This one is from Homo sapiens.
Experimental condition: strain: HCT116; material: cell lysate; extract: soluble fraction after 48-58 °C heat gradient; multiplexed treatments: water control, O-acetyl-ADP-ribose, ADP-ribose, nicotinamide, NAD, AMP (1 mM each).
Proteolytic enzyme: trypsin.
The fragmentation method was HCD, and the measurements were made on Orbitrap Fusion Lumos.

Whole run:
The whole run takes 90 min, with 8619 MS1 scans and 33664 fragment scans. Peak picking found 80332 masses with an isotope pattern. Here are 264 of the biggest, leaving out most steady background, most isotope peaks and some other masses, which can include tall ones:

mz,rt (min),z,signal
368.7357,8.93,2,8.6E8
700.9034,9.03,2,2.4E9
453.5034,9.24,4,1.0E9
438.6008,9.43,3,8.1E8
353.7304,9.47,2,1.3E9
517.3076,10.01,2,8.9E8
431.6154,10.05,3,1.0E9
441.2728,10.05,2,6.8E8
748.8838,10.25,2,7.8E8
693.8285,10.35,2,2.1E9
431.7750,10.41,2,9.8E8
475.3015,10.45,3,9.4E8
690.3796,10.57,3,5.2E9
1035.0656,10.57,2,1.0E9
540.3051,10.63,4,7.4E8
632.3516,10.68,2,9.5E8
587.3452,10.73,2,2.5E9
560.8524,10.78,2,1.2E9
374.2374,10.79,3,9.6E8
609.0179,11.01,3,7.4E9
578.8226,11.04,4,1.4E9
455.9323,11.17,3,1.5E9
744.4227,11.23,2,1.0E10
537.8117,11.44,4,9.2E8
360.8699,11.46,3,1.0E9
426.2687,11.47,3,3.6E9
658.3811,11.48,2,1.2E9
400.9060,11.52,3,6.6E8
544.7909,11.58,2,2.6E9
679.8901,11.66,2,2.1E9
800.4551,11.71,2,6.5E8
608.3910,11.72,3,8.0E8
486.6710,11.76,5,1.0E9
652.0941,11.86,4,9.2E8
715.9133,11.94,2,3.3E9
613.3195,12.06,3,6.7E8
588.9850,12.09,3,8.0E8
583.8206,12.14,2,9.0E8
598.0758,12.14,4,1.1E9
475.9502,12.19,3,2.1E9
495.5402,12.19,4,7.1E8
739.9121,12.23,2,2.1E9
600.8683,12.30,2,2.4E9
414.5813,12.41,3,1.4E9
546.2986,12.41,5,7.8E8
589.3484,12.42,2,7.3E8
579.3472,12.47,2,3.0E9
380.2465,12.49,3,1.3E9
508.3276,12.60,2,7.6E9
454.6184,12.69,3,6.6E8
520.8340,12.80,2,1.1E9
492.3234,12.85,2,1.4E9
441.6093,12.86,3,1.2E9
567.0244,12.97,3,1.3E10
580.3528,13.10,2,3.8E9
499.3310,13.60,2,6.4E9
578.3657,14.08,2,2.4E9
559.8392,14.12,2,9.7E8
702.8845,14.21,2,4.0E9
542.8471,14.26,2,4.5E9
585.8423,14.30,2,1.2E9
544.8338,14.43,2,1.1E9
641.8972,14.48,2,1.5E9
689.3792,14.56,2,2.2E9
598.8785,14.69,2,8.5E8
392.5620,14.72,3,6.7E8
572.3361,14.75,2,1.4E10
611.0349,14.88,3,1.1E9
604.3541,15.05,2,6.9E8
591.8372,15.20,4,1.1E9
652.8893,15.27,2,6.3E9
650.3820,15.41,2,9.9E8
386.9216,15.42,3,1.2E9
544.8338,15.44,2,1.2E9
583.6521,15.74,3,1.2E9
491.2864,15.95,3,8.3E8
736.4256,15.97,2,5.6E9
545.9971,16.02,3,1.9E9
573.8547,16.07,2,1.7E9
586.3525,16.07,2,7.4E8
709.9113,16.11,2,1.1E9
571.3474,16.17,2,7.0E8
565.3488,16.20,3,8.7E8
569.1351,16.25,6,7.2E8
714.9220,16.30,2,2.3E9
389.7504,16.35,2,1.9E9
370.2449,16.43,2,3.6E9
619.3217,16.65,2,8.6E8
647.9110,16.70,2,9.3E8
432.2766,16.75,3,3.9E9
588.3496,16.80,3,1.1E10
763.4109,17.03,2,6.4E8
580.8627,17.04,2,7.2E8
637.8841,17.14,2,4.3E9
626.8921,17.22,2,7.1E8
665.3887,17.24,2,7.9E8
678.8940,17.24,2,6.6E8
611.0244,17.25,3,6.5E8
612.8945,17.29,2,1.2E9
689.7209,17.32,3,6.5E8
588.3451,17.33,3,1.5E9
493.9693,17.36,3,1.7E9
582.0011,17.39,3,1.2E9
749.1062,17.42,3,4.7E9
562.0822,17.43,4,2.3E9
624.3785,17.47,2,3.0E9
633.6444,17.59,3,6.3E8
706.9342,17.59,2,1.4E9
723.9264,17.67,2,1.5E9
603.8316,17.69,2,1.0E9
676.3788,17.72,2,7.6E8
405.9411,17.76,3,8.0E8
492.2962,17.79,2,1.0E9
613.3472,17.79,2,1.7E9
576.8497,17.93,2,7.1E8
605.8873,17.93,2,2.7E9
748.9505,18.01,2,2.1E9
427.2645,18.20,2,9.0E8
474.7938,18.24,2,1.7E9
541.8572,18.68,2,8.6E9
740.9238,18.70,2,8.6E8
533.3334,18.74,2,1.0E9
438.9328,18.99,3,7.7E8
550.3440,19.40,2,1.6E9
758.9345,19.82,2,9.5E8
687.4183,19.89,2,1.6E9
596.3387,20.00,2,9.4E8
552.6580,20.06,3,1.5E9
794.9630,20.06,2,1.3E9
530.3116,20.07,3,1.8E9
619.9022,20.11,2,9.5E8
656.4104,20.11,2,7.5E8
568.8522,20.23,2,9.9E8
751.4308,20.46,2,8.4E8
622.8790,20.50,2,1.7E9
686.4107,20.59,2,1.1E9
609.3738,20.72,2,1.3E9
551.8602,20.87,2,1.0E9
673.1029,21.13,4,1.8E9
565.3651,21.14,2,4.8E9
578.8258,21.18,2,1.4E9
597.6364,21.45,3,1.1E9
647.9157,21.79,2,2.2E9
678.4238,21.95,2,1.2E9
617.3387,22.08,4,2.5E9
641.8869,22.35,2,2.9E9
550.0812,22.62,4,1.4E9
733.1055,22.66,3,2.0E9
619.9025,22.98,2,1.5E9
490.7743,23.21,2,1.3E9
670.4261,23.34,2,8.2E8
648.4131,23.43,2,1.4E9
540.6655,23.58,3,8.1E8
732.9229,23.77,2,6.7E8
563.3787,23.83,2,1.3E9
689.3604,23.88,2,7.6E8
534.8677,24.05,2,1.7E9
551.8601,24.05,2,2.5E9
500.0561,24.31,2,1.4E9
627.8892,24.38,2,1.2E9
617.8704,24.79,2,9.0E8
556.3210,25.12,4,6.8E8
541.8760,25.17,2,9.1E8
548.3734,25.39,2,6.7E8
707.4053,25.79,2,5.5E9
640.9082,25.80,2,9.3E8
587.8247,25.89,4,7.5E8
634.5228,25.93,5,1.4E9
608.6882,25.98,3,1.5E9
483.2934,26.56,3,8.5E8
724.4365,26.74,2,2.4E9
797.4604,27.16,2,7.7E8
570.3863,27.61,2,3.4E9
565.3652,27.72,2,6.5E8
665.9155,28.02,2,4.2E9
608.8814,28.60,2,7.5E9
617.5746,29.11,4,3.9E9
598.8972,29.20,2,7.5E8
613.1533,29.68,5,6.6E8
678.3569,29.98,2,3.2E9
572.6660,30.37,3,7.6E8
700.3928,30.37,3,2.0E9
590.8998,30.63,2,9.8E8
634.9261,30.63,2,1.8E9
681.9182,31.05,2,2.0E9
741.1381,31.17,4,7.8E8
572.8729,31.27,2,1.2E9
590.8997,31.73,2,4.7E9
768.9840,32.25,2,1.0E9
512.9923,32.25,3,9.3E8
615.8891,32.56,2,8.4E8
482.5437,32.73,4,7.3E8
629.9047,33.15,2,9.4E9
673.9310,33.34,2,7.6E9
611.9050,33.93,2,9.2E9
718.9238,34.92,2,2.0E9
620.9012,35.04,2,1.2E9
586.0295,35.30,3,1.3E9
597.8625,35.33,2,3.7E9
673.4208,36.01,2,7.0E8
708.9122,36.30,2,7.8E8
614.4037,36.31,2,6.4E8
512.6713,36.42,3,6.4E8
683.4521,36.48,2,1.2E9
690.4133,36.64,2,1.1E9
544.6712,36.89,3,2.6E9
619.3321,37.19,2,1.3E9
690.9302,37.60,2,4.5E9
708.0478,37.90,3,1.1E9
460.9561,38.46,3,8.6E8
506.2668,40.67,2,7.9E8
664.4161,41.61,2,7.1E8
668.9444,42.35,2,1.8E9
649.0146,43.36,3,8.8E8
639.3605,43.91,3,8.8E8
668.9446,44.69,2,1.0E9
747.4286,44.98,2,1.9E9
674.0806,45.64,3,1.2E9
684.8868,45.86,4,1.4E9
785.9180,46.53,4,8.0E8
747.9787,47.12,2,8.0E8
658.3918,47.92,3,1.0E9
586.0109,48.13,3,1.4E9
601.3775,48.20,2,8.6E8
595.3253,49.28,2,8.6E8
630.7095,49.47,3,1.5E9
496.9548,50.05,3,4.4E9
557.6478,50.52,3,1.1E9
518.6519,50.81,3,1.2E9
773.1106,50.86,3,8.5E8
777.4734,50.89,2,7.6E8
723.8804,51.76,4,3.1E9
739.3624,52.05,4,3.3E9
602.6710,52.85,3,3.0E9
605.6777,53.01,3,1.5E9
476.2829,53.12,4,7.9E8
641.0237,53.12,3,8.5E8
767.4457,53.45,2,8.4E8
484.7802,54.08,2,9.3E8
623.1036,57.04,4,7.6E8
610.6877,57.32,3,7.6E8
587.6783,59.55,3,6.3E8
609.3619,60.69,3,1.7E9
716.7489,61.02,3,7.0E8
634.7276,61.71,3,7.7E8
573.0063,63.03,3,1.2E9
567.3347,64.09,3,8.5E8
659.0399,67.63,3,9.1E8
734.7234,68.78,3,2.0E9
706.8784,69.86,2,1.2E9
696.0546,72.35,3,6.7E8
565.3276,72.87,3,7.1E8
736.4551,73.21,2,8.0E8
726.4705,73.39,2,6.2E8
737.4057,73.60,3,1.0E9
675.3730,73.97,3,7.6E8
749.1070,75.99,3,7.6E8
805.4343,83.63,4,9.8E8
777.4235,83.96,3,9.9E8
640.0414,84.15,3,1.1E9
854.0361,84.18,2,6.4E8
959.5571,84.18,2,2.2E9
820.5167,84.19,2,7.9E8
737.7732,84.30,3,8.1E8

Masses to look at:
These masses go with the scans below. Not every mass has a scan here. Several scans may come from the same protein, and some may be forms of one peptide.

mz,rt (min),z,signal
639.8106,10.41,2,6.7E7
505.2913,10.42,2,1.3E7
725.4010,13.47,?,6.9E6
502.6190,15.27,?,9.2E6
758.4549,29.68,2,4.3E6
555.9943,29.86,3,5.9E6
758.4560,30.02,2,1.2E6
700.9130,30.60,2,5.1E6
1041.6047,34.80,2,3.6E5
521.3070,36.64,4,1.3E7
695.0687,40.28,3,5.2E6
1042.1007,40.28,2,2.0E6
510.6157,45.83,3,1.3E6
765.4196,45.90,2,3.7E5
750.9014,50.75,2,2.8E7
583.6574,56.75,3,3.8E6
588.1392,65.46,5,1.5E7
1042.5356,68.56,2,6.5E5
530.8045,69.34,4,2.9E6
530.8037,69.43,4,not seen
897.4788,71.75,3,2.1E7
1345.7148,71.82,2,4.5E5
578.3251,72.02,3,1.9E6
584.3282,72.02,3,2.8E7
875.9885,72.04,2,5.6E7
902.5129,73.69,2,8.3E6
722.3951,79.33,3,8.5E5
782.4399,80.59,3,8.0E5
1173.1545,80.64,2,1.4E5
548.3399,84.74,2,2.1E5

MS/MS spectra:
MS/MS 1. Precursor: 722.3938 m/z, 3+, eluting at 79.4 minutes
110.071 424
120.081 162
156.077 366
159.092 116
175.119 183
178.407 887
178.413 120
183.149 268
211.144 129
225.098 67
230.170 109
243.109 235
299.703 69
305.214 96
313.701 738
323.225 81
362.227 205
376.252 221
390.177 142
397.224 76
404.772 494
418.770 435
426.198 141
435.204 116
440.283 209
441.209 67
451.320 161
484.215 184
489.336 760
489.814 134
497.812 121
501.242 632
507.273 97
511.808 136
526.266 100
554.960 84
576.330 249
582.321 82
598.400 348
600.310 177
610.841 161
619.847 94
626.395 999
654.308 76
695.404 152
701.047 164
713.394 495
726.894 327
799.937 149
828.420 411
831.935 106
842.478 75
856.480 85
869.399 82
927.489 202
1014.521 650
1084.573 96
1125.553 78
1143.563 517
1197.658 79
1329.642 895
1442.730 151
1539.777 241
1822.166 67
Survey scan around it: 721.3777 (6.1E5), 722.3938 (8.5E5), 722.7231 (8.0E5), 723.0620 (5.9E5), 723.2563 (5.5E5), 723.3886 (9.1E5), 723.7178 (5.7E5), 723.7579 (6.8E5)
Fragment annotation:
y1: 175.119
y5: 501.242
y6: 600.310
y7: 713.394
y8: 828.420
y9: 927.489
y10: 1014.521
y11: 1143.563
y12: 1329.642
y13: 1442.730
y14: 1539.777
b1: 376.252
b2: 489.336
b3: 626.395
b3^2: 313.701
b4^2: 362.227
b5^2: 418.770
b6^2: 511.808
b7^2: 576.330
b8^2: 619.847
b10^2: 726.894
y5-NH3: 484.215
y11-H2O: 1125.553
b8-H2O^2: 610.841
a3: 598.400
int(PL-CO): 183.149
int(PL): 211.144
int(PLW): 397.224
int(PLWE): 526.266
H immonium: 110.071
W immonium: 159.092
whole tag: 305.214
Peptide candidates:
* (tmtpro)-ALHPLWESVDLVPGGDR	99%
Source protein: Carbonic anhydrase 5B, mitochondrial (CA5B, Q9Y2D0)

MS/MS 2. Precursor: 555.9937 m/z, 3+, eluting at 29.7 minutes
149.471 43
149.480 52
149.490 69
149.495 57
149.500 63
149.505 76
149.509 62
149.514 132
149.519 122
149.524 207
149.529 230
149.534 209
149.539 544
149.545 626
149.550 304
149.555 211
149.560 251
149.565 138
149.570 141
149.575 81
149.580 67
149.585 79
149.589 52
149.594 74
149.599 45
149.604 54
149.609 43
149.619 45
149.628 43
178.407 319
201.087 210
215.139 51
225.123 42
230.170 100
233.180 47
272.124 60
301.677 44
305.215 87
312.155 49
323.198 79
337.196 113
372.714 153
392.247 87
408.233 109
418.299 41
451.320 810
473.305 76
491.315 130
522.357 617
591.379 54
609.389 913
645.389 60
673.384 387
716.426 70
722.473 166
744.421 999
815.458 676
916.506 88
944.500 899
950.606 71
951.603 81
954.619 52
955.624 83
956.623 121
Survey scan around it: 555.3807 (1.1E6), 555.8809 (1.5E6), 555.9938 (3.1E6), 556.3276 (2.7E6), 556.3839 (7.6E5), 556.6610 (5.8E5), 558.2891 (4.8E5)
Fragment annotation:
y1: 451.320
y2: 522.357
y3: 609.389
y4: 722.473
b1: 392.247
b2: 491.315
b4: 673.384
b5: 744.421
b6: 815.458
b7: 944.500
y3-H2O: 591.379
b2-H2O: 473.305
a4: 645.389
a5: 716.426
a7: 916.506
int(AE): 201.087
int(AAE): 272.124
whole tag: 305.215
Peptide candidates:
* (tmtpro)-SVE(-h2o)AAAELSAK(tmtpro)	90%
Source protein: Parathymosin (PTMS, P20962)

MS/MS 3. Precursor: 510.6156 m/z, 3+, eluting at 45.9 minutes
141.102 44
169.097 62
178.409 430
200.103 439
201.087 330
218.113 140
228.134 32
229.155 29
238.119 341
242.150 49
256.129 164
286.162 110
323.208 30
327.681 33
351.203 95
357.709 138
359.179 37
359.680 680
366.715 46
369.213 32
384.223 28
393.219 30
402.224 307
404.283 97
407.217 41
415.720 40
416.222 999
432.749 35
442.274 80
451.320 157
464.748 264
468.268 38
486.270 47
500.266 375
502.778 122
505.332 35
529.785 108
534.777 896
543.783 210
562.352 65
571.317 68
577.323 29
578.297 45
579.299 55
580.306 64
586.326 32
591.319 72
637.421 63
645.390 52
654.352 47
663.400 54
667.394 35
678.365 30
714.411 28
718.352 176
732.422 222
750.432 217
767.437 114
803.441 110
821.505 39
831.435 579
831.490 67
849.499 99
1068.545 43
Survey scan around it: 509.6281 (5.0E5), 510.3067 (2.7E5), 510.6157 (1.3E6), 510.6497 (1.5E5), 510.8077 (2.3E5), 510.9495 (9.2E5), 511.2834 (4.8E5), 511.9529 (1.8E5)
Fragment annotation:
y2: 218.113
b1: 442.274
b2: 571.317
b2^2: 286.162
b3: 718.352
b3^2: 359.680
b4: 831.435
b4^2: 416.222
b5^2: 464.748
b6^2: 500.266
b7^2: 543.783
y2-H2O: 200.103
y2-NH3: 201.087
b3-CH4SO: 654.352
b4-CH4SO: 767.437
b4-H2O^2: 407.217
b7-H2O: 1068.545
b7-H2O^2: 534.777
b8-H2O^2: 591.319
a4: 803.441
int(PA-CO): 141.102
int(PA): 169.097
int(PAS-H2O): 238.119
int(IQ): 242.150
int(PAS): 256.129
int(LPAS): 369.213
Peptide candidates:
* (tmtpro)-HEM(ox)LPASLIQA	99%
Source protein: 6-phosphogluconate dehydrogenase, decarboxylating (PGD, P52209)

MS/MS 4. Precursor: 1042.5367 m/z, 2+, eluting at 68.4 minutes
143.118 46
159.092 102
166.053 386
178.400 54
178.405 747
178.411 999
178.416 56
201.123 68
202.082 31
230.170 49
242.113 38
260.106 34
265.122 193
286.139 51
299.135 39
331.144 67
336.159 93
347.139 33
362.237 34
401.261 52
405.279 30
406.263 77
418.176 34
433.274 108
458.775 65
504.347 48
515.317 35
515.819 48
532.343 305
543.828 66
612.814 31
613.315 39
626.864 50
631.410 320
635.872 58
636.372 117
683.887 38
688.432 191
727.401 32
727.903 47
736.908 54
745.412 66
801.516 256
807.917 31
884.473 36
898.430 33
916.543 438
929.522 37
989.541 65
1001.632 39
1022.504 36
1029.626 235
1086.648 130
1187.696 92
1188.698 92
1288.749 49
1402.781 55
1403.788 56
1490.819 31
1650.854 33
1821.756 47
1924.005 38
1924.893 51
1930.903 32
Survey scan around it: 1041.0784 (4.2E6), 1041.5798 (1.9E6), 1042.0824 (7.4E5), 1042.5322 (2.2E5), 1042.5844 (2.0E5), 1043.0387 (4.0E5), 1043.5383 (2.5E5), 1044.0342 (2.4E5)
Fragment annotation:
y1: 166.053
y2: 265.122
y3: 336.159
b1: 362.237
b2: 433.274
b3: 532.343
b4: 631.410
b5: 688.432
b6: 801.516
b7: 916.543
b8: 1029.626
b9: 1086.648
b10: 1187.696
b11: 1288.749
b12: 1402.781
y2-CH4SO: 201.123
a2: 405.279
a3: 504.347
a8: 1001.632
int(NS): 202.082
int(C(cam)V): 260.106
int(GID): 286.139
int(C(cam)VA): 331.144
int(SC(cam)V): 347.139
int(SC(cam)VA): 418.176
b10 iso1: 1188.698
b12 iso1: 1403.788
Peptide candidates:
* (tmtpro)-GAVVGIDLGTTNSC(cam)VAVM(ox)	99%
Source protein: Stress-70 protein, mitochondrial (HSPA9, P38646)

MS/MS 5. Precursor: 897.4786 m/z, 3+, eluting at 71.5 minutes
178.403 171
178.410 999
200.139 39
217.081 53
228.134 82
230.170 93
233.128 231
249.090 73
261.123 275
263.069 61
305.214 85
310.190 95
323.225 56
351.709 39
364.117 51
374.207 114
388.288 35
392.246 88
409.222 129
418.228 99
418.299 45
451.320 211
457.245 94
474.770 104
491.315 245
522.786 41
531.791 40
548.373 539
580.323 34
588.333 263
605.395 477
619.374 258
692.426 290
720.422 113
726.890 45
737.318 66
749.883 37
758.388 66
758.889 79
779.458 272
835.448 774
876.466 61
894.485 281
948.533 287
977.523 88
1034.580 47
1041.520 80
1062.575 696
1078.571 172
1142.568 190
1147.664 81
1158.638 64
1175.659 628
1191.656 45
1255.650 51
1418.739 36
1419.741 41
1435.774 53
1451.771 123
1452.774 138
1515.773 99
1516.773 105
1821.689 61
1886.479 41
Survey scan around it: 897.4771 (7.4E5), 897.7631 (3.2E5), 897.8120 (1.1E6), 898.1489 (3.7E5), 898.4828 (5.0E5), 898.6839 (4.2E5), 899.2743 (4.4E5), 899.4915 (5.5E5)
Fragment annotation:
y1: 451.320
y2: 548.373
y3: 605.395
y4: 692.426
y5: 779.458
y6: 894.485
y7: 1041.520
y8: 1142.568
y9: 1255.650
y11: 1515.773
y11^2: 758.388
b1: 392.246
b2: 491.315
b3: 619.374
b4: 720.422
b5: 835.448
b6: 948.533
b7: 1062.575
b8: 1175.659
b10: 1435.774
y7-CH4SO: 977.523
y8-CH4SO: 1078.571
y9-CH4SO: 1191.656
y11-CH4SO: 1451.771
b8-NH3: 1158.638
a7: 1034.580
a8: 1147.664
int(VQ-CO): 200.139
int(TD): 217.081
int(VQ): 228.134
int(PY-CO): 233.128
int(TM(ox)): 249.090
int(PY): 261.123
int(M(ox)D): 263.069
int(TM(ox)D): 364.117
int(LPY): 374.207
int(PYLTM(ox)D): 737.318
whole tag: 305.214
y11^2 iso1: 758.889
y11-CH4SO iso1: 1452.774
y11 iso1: 1516.773
Peptide candidates:
* (tmtpro)-SVQTDINLPYLTM(ox)DSSGPK(tmtpro)	99%
Source protein: Stress-70 protein, mitochondrial (HSPA9, P38646)

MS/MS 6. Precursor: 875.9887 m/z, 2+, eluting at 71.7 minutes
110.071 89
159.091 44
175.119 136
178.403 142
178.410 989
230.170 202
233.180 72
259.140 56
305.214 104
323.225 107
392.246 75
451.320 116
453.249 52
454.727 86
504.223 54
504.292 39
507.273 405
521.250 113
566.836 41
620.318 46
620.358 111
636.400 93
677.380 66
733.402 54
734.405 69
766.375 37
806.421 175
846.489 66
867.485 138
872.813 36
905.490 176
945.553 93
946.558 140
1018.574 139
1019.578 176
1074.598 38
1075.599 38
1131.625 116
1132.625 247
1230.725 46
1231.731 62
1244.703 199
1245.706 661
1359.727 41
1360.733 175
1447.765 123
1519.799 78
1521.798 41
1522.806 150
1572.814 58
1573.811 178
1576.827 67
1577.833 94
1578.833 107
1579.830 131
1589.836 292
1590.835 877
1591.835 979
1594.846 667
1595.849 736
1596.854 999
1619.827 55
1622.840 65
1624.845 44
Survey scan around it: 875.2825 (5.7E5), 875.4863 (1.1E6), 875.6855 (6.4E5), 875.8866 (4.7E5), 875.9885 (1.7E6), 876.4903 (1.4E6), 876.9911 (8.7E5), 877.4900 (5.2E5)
Fragment annotation:
y1: 175.119
y5: 521.250
y6: 620.318
y7: 733.402
y8: 846.489
y9: 945.553
y10: 1074.598
y11: 1131.625
y12: 1244.703
y13: 1359.727
b1: 392.246
b2: 507.273
b3: 620.358
b4: 677.380
b5: 806.421
b6: 905.490
b7: 1018.574
b9: 1230.725
y2-NH3: 259.140
y5-NH3: 504.223
whole tag: 305.214
b7 iso1: 1019.578
y10 iso1: 1075.599
b9 iso1: 1231.731
Peptide candidates:
* (tmtpro)-SDIGEVILVGGMTR	99%
Source protein: Stress-70 protein, mitochondrial (HSPA9, P38646)

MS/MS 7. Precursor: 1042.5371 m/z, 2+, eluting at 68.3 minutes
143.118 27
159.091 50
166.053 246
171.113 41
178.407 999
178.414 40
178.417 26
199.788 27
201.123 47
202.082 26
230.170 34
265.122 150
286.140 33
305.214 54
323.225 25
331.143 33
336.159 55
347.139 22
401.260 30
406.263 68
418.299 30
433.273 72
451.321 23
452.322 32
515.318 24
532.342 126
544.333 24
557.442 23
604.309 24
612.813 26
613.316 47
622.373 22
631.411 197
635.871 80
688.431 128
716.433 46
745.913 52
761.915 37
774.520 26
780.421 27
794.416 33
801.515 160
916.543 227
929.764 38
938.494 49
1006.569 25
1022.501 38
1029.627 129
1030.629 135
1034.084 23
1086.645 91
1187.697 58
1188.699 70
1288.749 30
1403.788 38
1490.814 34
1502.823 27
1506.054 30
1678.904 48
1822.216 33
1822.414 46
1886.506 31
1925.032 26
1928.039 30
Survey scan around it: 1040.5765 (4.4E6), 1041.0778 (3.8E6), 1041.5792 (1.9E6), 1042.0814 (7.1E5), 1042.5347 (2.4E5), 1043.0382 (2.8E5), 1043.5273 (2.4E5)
Same precursor as scan 4 and at about the same time. Shared peaks include that scan's b7, b8, b9, b10, b11, y1, y2 and y3.
Fragment annotation:
y1: 166.053
y2: 265.122
y3: 336.159
b2: 433.273
b3: 532.342
b4: 631.411
b5: 688.431
b6: 801.515
b7: 916.543
b8: 1029.627
b9: 1086.645
b10: 1187.697
b11: 1288.749
y2-CH4SO: 201.123
int(GID): 286.140
int(C(cam)VA): 331.143
int(SC(cam)V): 347.139
whole tag: 305.214
b8 iso1: 1030.629
b10 iso1: 1188.699
Peptide candidates:
* (tmtpro)-GAVVGIDLGTTNSC(cam)VAVM(ox)	99%
Source protein: Stress-70 protein, mitochondrial (HSPA9, P38646)

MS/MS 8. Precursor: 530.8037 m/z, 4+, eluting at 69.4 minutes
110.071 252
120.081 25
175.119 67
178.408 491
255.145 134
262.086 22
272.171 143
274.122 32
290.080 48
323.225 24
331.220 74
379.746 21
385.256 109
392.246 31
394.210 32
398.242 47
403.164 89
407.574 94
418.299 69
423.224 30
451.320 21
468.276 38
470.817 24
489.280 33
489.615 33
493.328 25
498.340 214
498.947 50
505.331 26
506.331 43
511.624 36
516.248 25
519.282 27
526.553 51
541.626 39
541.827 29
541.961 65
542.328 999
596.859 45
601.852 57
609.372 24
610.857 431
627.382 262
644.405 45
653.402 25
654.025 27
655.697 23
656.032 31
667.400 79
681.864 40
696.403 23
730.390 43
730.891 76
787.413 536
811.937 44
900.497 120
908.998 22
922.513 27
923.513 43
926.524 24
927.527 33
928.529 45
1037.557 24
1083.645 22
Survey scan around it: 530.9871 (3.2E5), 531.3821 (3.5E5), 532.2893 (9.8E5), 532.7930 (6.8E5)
Fragment annotation:
y1: 175.119
y2: 272.171
y3: 385.256
y4: 498.340
y5: 627.382
y6: 787.413
y6^2: 394.210
y7: 900.497
y8: 1037.557
y8^2: 519.282
y11^2: 681.864
y12^2: 730.390
b1: 392.246
b2: 505.331
b3^2: 331.220
b4^2: 379.746
b7: 1083.645
b7^2: 542.328
b8^2: 610.857
b8^3: 407.574
b9^2: 667.400
b11^2: 811.937
b11^3: 541.626
y2-NH3: 255.145
y5-H2O: 609.372
b3-NH3: 644.405
b8-H2O^2: 601.852
prec-NH3^4: 526.553
int(C(cam)E-CO): 262.086
int(LC(cam)): 274.122
int(C(cam)E): 290.080
int(LC(cam)E): 403.164
int(PPID): 423.224
int(LC(cam)EL): 516.248
H immonium: 110.071
b11^3 iso1: 541.961
y12^2 iso1: 730.891
Peptide candidates:
* (tmtpro)-SLRPPIDHLC(cam)ELLPR	99%
Source protein: NADPH--cytochrome P450 reductase (POR, P16435)

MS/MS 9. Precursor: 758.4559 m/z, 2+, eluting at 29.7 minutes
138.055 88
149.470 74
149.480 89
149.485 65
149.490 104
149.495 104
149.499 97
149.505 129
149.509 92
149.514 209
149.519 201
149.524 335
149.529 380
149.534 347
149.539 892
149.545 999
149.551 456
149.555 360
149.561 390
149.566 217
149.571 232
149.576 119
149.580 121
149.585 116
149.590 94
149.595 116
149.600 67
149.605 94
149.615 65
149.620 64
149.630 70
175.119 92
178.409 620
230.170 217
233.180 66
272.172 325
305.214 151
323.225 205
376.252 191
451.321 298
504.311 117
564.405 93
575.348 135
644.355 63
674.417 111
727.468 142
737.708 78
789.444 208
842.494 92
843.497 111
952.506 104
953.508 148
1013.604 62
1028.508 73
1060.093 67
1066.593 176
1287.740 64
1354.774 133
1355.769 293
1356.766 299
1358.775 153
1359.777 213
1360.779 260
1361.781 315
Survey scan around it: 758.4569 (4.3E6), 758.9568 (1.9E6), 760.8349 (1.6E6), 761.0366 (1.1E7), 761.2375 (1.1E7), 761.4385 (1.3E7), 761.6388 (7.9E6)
Fragment annotation:
y1: 451.321
y2: 564.405
y3: 727.468
y4: 842.494
b1: 376.252
b2: 504.311
b3: 575.348
b4: 674.417
b5: 789.444
b6: 952.506
whole tag: 305.214
Peptide candidates:
* (tmtpro)-AQAVDYIK(tmtpro)	90%
Source protein: NADPH--cytochrome P450 reductase (POR, P16435)

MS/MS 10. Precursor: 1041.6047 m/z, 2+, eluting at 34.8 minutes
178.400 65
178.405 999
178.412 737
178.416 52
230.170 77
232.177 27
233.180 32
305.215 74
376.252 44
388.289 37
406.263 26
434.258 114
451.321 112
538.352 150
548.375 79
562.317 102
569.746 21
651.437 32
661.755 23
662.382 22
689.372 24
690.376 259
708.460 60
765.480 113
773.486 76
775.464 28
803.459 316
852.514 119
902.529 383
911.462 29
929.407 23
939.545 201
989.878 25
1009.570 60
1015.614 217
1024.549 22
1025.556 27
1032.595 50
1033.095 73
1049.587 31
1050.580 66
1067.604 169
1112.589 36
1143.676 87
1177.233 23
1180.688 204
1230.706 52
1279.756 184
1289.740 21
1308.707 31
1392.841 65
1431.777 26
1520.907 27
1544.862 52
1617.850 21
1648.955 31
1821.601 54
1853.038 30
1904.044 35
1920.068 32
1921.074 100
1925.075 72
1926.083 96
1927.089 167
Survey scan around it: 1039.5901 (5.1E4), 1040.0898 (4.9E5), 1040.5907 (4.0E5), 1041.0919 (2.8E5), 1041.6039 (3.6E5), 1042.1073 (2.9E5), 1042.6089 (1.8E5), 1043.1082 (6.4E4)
Fragment annotation:
y1: 451.321
y2: 538.352
y3: 651.437
y4: 708.460
y5: 765.480
y6: 852.514
y7: 939.545
y8: 1067.604
y9: 1180.688
y10: 1279.756
y11: 1392.841
y12: 1520.907
y13: 1648.955
b1: 434.258
b2: 562.317
b3: 690.376
b4: 803.459
b5: 902.529
b6: 1015.614
b7: 1143.676
b8: 1230.706
b11: 1431.777
b12: 1544.862
y8-H2O: 1049.587
y8-NH3: 1050.580
a1: 406.263
a3: 662.382
a4: 775.464
prec-H2O^2: 1032.595
prec-NH3^2: 1033.095
whole tag: 305.215
Peptide candidates:
* (tmtpro)-EQQIVIQSSGGLSK(tmtpro)	99%
Source protein: Stress-70 protein, mitochondrial (HSPA9, P38646)

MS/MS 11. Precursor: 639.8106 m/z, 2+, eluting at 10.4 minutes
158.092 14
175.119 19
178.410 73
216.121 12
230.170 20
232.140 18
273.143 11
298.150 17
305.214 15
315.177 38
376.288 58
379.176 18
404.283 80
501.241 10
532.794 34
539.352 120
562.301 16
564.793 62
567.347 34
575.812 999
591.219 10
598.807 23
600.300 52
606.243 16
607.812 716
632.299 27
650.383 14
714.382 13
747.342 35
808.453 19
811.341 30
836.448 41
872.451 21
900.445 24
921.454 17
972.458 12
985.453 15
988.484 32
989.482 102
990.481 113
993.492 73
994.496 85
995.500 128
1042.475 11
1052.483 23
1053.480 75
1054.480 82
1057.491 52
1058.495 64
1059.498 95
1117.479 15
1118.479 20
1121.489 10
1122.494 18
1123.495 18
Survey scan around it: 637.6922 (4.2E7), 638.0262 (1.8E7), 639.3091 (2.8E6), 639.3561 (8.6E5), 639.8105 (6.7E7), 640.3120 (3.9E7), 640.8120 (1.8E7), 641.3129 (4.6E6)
Fragment annotation:
y1: 175.119
y2: 232.140
y3: 379.176
b1: 404.283
b2: 567.347
b3: 714.382
b5: 900.445
y1-NH3: 158.092
y3-CH4SO: 315.177
y5-CH4SO: 501.241
y7-CH4SO: 811.341
b3-CH4SO: 650.383
b5-CH4SO: 836.448
a1: 376.288
a2: 539.352
a5: 872.451
prec-CH4SO^2: 607.812
whole tag: 305.214
Peptide candidates:
* (tmtpro)-VYM(ox)GEM(ox)GR	90%
Source protein: NADPH--cytochrome P450 reductase (POR, P16435)

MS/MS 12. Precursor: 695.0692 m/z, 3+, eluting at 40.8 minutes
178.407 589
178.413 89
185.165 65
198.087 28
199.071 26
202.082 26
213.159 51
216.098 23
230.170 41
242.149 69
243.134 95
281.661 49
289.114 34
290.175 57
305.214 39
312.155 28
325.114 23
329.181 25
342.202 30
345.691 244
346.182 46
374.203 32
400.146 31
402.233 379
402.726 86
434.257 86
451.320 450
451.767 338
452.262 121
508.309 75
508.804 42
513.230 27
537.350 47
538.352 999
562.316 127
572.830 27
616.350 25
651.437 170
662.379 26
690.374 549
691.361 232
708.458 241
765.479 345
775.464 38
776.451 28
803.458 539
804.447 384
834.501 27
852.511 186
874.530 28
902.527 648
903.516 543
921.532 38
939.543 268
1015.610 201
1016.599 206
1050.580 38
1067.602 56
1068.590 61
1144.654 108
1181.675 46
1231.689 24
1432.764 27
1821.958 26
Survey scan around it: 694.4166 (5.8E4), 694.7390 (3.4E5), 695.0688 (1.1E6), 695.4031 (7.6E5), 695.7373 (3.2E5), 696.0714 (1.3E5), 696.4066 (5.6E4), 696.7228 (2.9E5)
Compared with scan 10, this peptide measures about 0.99 Da heavier. Shared peaks include that scan's b6, y1, y2, y3, y4, y5, y6 and y7. Shifted by that mass: that scan's b7 to 1144.654, b8 to 1231.689, b11 to 1432.764, y8 to 1068.590, y9 to 1181.675.
Fragment annotation:
y1: 451.320
y2: 538.352
y3: 651.437
y4: 708.458
y5: 765.479
y6: 852.511
y7: 939.543
y8: 1068.590
y9: 1181.675
b1: 434.257
b2: 562.316
b3: 690.374
b4: 803.458
b5: 902.527
b6: 1015.610
b7: 1144.654
b8: 1231.689
b11: 1432.764
y6-H2O: 834.501
y7-H2O: 921.532
y8-H2O: 1050.580
a3: 662.379
a4: 775.464
a5: 874.530
int(IV-CO): 185.165
int(SGG): 202.082
int(IV): 213.159
int(QI): 242.149
int(IQ(deam)): 243.134
int(SSGG): 289.114
int(VIQ(deam)): 342.202
whole tag: 305.214
Peptide candidates:
* (tmtpro)-EQQIVIQ(deam)SSGGLSK(tmtpro)	98%
Source protein: Stress-70 protein, mitochondrial (HSPA9, P38646)

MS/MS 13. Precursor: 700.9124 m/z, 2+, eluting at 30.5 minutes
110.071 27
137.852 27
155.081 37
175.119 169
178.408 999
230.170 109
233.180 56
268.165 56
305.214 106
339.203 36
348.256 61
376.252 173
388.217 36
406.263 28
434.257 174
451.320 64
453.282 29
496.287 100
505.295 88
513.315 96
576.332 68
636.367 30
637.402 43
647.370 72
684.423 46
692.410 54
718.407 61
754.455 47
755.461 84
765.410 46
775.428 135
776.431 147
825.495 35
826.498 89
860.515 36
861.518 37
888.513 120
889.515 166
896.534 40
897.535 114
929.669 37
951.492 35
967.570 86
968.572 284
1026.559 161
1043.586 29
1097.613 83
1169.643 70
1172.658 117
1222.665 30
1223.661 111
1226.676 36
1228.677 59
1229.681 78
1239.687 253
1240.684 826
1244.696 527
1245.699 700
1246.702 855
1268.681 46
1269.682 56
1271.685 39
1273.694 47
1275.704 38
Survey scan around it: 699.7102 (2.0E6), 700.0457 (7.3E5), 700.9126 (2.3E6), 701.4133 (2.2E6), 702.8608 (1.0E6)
Fragment annotation:
y1: 175.119
y5: 513.315
y8: 754.455
y9: 825.495
y10: 896.534
y11: 967.570
b1: 434.257
b2: 505.295
b3: 576.332
b4: 647.370
b5: 718.407
b6: 775.428
b7: 888.513
y5-NH3: 496.287
a1: 406.263
a7: 860.515
whole tag: 305.214
a7 iso1: 861.518
Peptide candidates:
* (tmtpro)-EAAAAGLPGLAR	99%
Source protein: Carboxypeptidase D (CPD, O75976)

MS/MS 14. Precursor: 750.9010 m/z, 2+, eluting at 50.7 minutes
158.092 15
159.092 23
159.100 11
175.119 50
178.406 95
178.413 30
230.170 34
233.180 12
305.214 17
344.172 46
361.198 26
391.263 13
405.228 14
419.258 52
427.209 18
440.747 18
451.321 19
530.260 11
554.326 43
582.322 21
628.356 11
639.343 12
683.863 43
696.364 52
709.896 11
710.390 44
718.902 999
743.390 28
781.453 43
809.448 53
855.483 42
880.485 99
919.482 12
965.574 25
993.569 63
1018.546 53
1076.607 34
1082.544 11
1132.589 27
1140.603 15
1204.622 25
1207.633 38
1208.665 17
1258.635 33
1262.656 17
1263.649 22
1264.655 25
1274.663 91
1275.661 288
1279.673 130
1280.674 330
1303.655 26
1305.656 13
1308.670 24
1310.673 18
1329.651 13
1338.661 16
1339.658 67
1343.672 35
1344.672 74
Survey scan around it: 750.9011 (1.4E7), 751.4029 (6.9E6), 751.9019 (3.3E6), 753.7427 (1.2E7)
Fragment annotation:
y1: 175.119
y2: 361.198
y8: 919.482
y9: 1082.544
b1: 419.258
b2: 582.322
b3: 639.343
b4: 696.364
b5: 809.448
b6: 880.485
b7: 993.569
b8: 1140.603
y1-NH3: 158.092
y2-NH3: 344.172
y5-CH4SO: 628.356
y8-CH4SO: 855.483
y9-CH4SO: 1018.546
b8-CH4SO: 1076.607
b9-H2O: 1308.670
a1: 391.263
a2: 554.326
a5: 781.453
a7: 965.574
prec-CH4SO^2: 718.902
W immonium: 159.092
whole tag: 305.214
Peptide candidates:
* (tmtpro)-NYGGIALM(ox)WR	99%
Source protein: 6-phosphogluconate dehydrogenase, decarboxylating (PGD, P52209)

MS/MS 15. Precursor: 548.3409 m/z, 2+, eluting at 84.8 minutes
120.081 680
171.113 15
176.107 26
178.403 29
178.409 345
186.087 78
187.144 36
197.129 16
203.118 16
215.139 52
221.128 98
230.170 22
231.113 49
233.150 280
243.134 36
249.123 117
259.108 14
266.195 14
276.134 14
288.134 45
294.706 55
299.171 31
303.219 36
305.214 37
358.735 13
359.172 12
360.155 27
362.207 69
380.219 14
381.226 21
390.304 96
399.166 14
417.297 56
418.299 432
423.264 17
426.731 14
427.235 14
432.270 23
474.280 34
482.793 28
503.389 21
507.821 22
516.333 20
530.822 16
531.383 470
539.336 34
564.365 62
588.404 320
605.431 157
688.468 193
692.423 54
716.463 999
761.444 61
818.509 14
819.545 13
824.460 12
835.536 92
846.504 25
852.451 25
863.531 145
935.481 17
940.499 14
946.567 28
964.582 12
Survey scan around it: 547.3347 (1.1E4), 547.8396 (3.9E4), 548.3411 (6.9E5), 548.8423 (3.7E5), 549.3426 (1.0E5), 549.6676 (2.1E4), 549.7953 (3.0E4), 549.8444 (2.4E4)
Fragment annotation:
y2: 233.150
y3: 380.219
b1: 418.299
b2: 531.383
b3: 588.404
b4: 716.463
b5: 863.531
b6: 964.582
y2-H2O: 215.139
y3-H2O: 362.207
b5-NH3: 846.504
b6-H2O: 946.567
a1: 390.304
a2: 503.389
a4: 688.468
a5: 835.536
prec-H2O^2: 539.336
int(LG): 171.113
int(GQ): 186.087
int(FT-CO): 221.128
int(FT-H2O): 231.113
int(FT): 249.123
int(QF): 276.134
int(LGQ): 299.171
F immonium: 120.081
whole tag: 305.214
Peptide candidates:
* (tmtpro)-LLGQFTL	99%
Source protein: Stress-70 protein, mitochondrial (HSPA9, P38646) (or a close relative)

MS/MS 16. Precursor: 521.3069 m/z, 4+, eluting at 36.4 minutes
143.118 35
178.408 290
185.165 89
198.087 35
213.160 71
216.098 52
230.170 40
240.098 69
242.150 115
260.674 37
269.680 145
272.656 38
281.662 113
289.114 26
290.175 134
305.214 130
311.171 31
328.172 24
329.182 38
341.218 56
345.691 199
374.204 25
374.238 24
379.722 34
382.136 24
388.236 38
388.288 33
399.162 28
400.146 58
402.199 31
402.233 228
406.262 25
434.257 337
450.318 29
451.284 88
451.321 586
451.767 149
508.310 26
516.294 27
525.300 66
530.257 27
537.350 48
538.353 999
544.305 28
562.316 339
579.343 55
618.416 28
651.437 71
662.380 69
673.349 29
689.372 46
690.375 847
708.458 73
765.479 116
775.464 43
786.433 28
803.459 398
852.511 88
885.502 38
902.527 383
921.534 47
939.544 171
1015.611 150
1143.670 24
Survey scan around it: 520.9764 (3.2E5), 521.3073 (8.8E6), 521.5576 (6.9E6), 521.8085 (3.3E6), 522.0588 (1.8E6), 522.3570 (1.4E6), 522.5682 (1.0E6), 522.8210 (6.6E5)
The same neutral mass as scan 10, in a different charge state, but 2 min later. The peaks in common include that scan's b7, y1, y2, y3, y4, y5, y6 and y7.
Fragment annotation:
y1: 451.321
y2: 538.353
y2^2: 269.680
y3: 651.437
y4: 708.458
y5: 765.479
y6: 852.511
y7: 939.544
b1: 434.257
b2: 562.316
b3: 690.375
b4: 803.459
b5: 902.527
b6: 1015.611
b7: 1143.670
y2-H2O^2: 260.674
y5-H2O^2: 374.238
y7-H2O: 921.534
y8-H2O^2: 525.300
b2-H2O: 544.305
b3-NH3: 673.349
b4-NH3: 786.433
b5-NH3: 885.502
a1: 406.262
a3: 662.380
a4: 775.464
int(IV-CO): 185.165
int(QS-H2O): 198.087
int(IV): 213.160
int(QS): 216.098
int(QI): 242.150
int(SSGG): 289.114
int(IQS-H2O): 311.171
int(IQS): 329.182
int(QIV): 341.218
whole tag: 305.214
Peptide candidates:
* (tmtpro)-EQQIVIQSSGGLSK(tmtpro)	99%
Source protein: Stress-70 protein, mitochondrial (HSPA9, P38646)

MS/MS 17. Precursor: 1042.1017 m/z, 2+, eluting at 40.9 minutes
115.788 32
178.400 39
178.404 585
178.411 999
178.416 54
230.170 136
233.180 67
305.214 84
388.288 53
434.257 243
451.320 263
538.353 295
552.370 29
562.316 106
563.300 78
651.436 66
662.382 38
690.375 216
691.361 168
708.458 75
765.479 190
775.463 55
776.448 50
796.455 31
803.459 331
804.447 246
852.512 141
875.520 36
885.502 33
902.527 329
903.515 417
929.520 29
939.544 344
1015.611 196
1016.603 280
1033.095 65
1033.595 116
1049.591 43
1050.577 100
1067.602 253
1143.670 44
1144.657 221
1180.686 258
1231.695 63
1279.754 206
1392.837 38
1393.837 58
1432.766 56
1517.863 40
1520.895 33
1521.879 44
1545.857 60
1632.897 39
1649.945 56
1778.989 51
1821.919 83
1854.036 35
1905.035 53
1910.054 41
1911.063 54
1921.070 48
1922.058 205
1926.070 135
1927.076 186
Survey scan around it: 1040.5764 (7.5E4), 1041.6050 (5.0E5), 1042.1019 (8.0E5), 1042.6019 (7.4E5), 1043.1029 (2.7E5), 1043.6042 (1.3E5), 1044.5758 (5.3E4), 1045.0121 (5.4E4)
The same neutral mass as scan 12, at another charge and at about the same time. A modification may sit on another residue here, which would move the fragments between the two sites. Recurring here: that scan's b11, y1, y2, y3, y4, y5, y6 and y7.
Fragment annotation:
y1: 451.320
y2: 538.353
y3: 651.436
y4: 708.458
y5: 765.479
y6: 852.512
y7: 939.544
y8: 1067.602
y9: 1180.686
y10: 1279.754
y11: 1392.837
y12: 1521.879
y13: 1649.945
b1: 434.257
b2: 562.316
b3: 691.361
b4: 804.447
b5: 903.515
b6: 1016.603
b7: 1144.657
b8: 1231.695
b11: 1432.766
b12: 1545.857
y8-H2O: 1049.591
y8-NH3: 1050.577
b5-H2O: 885.502
a4: 776.448
a5: 875.520
prec-H2O^2: 1033.095
prec-NH3^2: 1033.595
whole tag: 305.214
y11 iso1: 1393.837
Peptide candidates:
* (tmtpro)-EQQ(deam)IVIQSSGGLSK(tmtpro)	55%
* (tmtpro)-EQ(deam)QIVIQSSGGLSK(tmtpro)	45%
The peaks do not settle the modification site.
Source protein: Stress-70 protein, mitochondrial (HSPA9, P38646)

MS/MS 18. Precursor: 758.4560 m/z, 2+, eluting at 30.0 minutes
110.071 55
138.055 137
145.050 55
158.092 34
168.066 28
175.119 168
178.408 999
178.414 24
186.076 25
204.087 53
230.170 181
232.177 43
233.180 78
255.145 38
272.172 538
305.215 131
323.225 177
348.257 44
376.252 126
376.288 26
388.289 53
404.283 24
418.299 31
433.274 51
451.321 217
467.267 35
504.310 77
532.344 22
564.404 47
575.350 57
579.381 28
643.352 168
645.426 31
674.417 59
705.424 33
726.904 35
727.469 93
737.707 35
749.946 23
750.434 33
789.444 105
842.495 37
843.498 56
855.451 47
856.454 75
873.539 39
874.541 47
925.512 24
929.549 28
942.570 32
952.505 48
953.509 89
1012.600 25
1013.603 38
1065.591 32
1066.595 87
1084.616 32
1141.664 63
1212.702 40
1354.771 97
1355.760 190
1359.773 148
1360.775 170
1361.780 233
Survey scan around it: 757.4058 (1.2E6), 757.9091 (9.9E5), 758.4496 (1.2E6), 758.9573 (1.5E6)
The same precursor as scan 9 and at about the same time. The peaks in common include scan 9's b3, b4, b5, b6, y1, y2, y3 and y4.
Fragment annotation:
y1: 451.321
y2: 564.404
y3: 727.469
y4: 842.495
y6: 1012.600
b1: 376.252
b2: 504.310
b3: 575.350
b4: 674.417
b5: 789.444
b6: 952.505
b7: 1065.591
a1: 348.257
prec-NH3^2: 749.946
whole tag: 305.215
Peptide candidates:
* (tmtpro)-AQAVDYIK(tmtpro)	99%
Source protein: NADPH--cytochrome P450 reductase (POR, P16435)

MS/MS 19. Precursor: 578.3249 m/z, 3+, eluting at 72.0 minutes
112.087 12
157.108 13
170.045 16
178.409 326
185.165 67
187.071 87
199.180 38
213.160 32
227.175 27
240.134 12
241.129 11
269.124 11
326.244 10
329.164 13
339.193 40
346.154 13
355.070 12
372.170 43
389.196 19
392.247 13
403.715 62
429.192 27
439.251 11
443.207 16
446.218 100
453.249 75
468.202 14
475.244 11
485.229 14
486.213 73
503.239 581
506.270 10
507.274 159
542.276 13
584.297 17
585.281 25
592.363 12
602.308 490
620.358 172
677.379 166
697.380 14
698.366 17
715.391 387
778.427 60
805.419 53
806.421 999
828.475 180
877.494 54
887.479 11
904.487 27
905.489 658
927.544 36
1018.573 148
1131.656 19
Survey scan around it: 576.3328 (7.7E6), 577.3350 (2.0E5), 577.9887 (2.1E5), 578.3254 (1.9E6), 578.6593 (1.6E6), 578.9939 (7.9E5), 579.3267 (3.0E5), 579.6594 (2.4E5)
Compared with scan 6, the neutral mass is about 18.01 Da lighter. Recurring here: that scan's b1, b2, b3, b4, b5, b6 and b7. Moved by the same mass: scan 6's y5 to 503.239, y6 to 602.308, y7 to 715.391, y8 to 828.475, y9 to 927.544.
Fragment annotation:
y3: 389.196
y4: 446.218
y5: 503.239
y6: 602.308
y7: 715.391
y8: 828.475
y9: 927.544
b1: 392.247
b2: 507.274
b3: 620.358
b4: 677.379
b5: 806.421
b6: 905.489
b7: 1018.573
b8: 1131.656
y1-H2O: 157.108
y2-NH3: 241.129
y3-NH3: 372.170
y4-NH3: 429.192
y5-H2O: 485.229
y5-NH3: 486.213
y6-H2O: 584.297
y6-NH3: 585.281
y7-H2O: 697.380
y7-NH3: 698.366
b6-H2O: 887.479
a3: 592.363
a5: 778.427
a6: 877.494
int(VI-CO): 185.165
int(GE): 187.071
int(IL-CO): 199.180
int(VI): 213.160
int(IL): 227.175
int(VIL): 326.244
R-NH3 immonium: 112.087
Peptide candidates:
* (tmtpro)-SDIGEVILVGGMT(-h2o)R	80%
Source protein: Stress-70 protein, mitochondrial (HSPA9, P38646), if the peptide is right

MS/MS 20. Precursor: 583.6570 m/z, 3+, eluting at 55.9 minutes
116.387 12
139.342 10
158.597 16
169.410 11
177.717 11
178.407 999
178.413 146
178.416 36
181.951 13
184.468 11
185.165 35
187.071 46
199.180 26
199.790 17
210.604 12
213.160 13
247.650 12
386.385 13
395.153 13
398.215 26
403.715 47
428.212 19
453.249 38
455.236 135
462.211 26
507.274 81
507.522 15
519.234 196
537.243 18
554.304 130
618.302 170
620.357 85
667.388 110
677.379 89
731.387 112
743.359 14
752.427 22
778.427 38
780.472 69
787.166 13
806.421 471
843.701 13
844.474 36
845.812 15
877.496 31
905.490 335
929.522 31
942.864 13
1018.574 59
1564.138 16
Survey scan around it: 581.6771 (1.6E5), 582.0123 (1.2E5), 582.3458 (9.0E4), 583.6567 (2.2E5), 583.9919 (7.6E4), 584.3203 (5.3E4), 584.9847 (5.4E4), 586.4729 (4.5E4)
Against scan 6, the neutral mass is about 2.01 Da lighter. Recurring here: that scan's b2, b3, b4, b5, b6 and b7. Moved by the same mass: that scan's y5 to 519.234, y6 to 618.302, y7 to 731.387, y8 to 844.474.
Fragment annotation:
y4: 462.211
y5: 519.234
y6: 618.302
y7: 731.387
y8: 844.474
b2: 507.274
b3: 620.357
b4: 677.379
b5: 806.421
b6: 905.490
b7: 1018.574
y4-CH4SO: 398.215
y5-CH4SO: 455.236
y6-CH4SO: 554.304
y7-CH4SO: 667.388
y8-CH4SO: 780.472
a5: 778.427
a6: 877.496
int(VI-CO): 185.165
int(GE): 187.071
int(VI): 213.160
Peptide candidates:
* (tmtpro)-SDIGEVILVGGM(ox)T(-h2o)R	85%
Source protein: Stress-70 protein, mitochondrial (HSPA9, P38646)

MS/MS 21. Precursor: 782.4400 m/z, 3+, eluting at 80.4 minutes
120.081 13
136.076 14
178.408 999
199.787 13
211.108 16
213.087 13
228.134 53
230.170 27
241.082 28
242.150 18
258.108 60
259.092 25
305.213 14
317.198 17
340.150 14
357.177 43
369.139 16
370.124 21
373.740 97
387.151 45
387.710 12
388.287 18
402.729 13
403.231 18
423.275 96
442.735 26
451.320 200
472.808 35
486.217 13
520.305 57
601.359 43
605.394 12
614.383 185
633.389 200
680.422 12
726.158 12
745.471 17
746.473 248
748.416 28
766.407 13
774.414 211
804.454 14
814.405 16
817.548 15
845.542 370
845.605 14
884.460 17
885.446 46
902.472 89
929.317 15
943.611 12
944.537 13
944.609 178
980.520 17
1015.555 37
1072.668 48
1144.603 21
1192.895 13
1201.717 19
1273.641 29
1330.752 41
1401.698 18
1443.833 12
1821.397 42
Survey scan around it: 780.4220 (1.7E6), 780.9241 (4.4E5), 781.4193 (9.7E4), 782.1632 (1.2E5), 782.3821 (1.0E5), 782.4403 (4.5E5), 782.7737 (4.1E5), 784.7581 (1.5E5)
Fragment annotation:
y1: 451.320
y2: 614.383
y3: 774.414
y3^2: 387.710
y4: 902.472
y5: 1015.555
y6: 1144.603
y7: 1273.641
y8: 1401.698
b2: 520.305
b3: 633.389
b4: 746.473
b5: 845.542
b6: 944.609
b7: 1072.668
b8: 1201.717
b9: 1330.752
b10: 1443.833
y4-H2O: 884.460
y4-NH3: 885.446
a3: 605.394
a5: 817.548
int(VQ): 228.134
int(EE-H2O): 241.082
int(QL): 242.150
int(QE): 258.108
int(EE): 259.092
int(VQE): 357.177
int(QEE-H2O): 369.139
int(QEE): 387.151
int(VQEE): 486.217
Y immonium: 136.076
whole tag: 305.213
Peptide candidates:
* (tmtpro)-SQLLVVQEELQC(cam)YK(tmtpro)	99%
Source protein: RILP-like protein 2 (RILPL2, Q969X0)

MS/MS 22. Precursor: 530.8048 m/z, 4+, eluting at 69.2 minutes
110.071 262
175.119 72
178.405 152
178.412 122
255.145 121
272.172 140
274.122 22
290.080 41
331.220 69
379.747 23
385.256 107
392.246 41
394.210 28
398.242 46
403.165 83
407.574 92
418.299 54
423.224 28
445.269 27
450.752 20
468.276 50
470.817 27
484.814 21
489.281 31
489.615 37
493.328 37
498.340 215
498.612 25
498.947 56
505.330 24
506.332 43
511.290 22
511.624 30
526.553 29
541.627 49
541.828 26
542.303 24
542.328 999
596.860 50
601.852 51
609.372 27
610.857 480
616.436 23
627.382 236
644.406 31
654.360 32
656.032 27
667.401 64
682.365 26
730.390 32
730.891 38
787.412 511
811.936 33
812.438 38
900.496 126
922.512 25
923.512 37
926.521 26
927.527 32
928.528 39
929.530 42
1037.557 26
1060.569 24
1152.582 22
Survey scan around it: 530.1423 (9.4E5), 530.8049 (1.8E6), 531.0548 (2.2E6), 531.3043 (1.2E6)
Same precursor as scan 8 and at about the same time. Shared peaks include that scan's y3, y4, y5, y6, y6^2, y7, y8 and y12^2.
Fragment annotation:
y1: 175.119
y2: 272.172
y3: 385.256
y4: 498.340
y5: 627.382
y6: 787.412
y6^2: 394.210
y7: 900.496
y7^2: 450.752
y8: 1037.557
y9: 1152.582
y12^2: 730.390
b1: 392.246
b2: 505.330
b3^2: 331.220
b4^2: 379.747
b6^2: 484.814
b7^2: 542.328
b8^2: 610.857
b8^3: 407.574
b9^2: 667.401
b9^3: 445.269
b10^3: 498.612
b11^2: 811.936
b11^3: 541.627
y2-NH3: 255.145
y5-H2O: 609.372
b3-NH3: 644.406
b8-H2O^2: 601.852
prec-NH3^4: 526.553
int(LC(cam)): 274.122
int(C(cam)E): 290.080
int(LC(cam)E): 403.165
int(PPID): 423.224
H immonium: 110.071
y12^2 iso1: 730.891
b11^2 iso1: 812.438
Peptide candidates:
* (tmtpro)-SLRPPIDHLC(cam)ELLPR	99%
Source protein: NADPH--cytochrome P450 reductase (POR, P16435)

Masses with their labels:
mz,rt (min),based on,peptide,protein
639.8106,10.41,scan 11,(tmtpro)-VYM(ox)GEM(ox)GR,POR
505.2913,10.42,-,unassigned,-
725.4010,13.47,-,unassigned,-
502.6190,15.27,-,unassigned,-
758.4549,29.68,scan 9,(tmtpro)-AQAVDYIK(tmtpro),POR
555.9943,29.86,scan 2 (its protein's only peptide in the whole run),(tmtpro)-SVE(-h2o)AAAELSAK(tmtpro),PTMS (rests on one peptide)
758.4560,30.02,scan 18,(tmtpro)-AQAVDYIK(tmtpro),POR
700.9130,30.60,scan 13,(tmtpro)-EAAAAGLPGLAR,CPD
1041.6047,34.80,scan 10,(tmtpro)-EQQIVIQSSGGLSK(tmtpro),HSPA9
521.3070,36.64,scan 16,(tmtpro)-EQQIVIQSSGGLSK(tmtpro),HSPA9
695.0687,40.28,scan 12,(tmtpro)-EQQIVIQ(deam)SSGGLSK(tmtpro),HSPA9
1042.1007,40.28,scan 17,(tmtpro)-EQQ(deam)IVIQSSGGLSK(tmtpro) (site uncertain),HSPA9
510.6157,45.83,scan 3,(tmtpro)-HEM(ox)LPASLIQA,PGD
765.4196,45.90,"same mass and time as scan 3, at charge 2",(tmtpro)-HEM(ox)LPASLIQA,PGD
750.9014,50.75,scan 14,(tmtpro)-NYGGIALM(ox)WR,PGD
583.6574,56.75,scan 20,(tmtpro)-SDIGEVILVGGM(ox)T(-h2o)R,HSPA9
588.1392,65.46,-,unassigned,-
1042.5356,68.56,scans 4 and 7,(tmtpro)-GAVVGIDLGTTNSC(cam)VAVM(ox),HSPA9
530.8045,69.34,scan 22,(tmtpro)-SLRPPIDHLC(cam)ELLPR,POR
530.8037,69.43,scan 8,(tmtpro)-SLRPPIDHLC(cam)ELLPR,POR
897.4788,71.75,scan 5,(tmtpro)-SVQTDINLPYLTM(ox)DSSGPK(tmtpro),HSPA9
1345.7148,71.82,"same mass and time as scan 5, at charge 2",(tmtpro)-SVQTDINLPYLTM(ox)DSSGPK(tmtpro),HSPA9
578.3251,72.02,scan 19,(tmtpro)-SDIGEVILVGGMT(-h2o)R (uncertain),"HSPA9, if the peptide is right"
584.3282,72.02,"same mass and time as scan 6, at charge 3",(tmtpro)-SDIGEVILVGGMTR,HSPA9
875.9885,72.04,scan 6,(tmtpro)-SDIGEVILVGGMTR,HSPA9
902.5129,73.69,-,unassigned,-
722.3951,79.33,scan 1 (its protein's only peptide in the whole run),(tmtpro)-ALHPLWESVDLVPGGDR,CA5B (rests on one peptide)
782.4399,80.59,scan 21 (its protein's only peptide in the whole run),(tmtpro)-SQLLVVQEELQC(cam)YK(tmtpro),RILPL2 (rests on one peptide)
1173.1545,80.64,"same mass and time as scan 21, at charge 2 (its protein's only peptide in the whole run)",(tmtpro)-SQLLVVQEELQC(cam)YK(tmtpro),RILPL2 (rests on one peptide)
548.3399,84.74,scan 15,(tmtpro)-LLGQFTL,HSPA9 (or a close relative)

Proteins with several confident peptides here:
- Scans 3 and 14: 2 peptides of 6-phosphogluconate dehydrogenase, decarboxylating (PGD, P52209). These scans cover residues 354-363 and 435-445 of its 483 residues.
- Scans 4, 5, 6, 7, 10, 12, 15, 16, 17 and 20: 5 peptides of Stress-70 protein, mitochondrial (HSPA9, P38646). These scans cover residues 53-70, 322-340, 378-391, 499-505 and 542-555 of its 679 residues. 1 of the peptides could also come from a close relative. Scan 19 may belong here too.
- Scans 8, 9, 11, 18 and 22: 3 peptides of NADPH--cytochrome P450 reductase (POR, P16435). These scans cover residues 258-265, 436-450 and 656-663 of its 677 residues.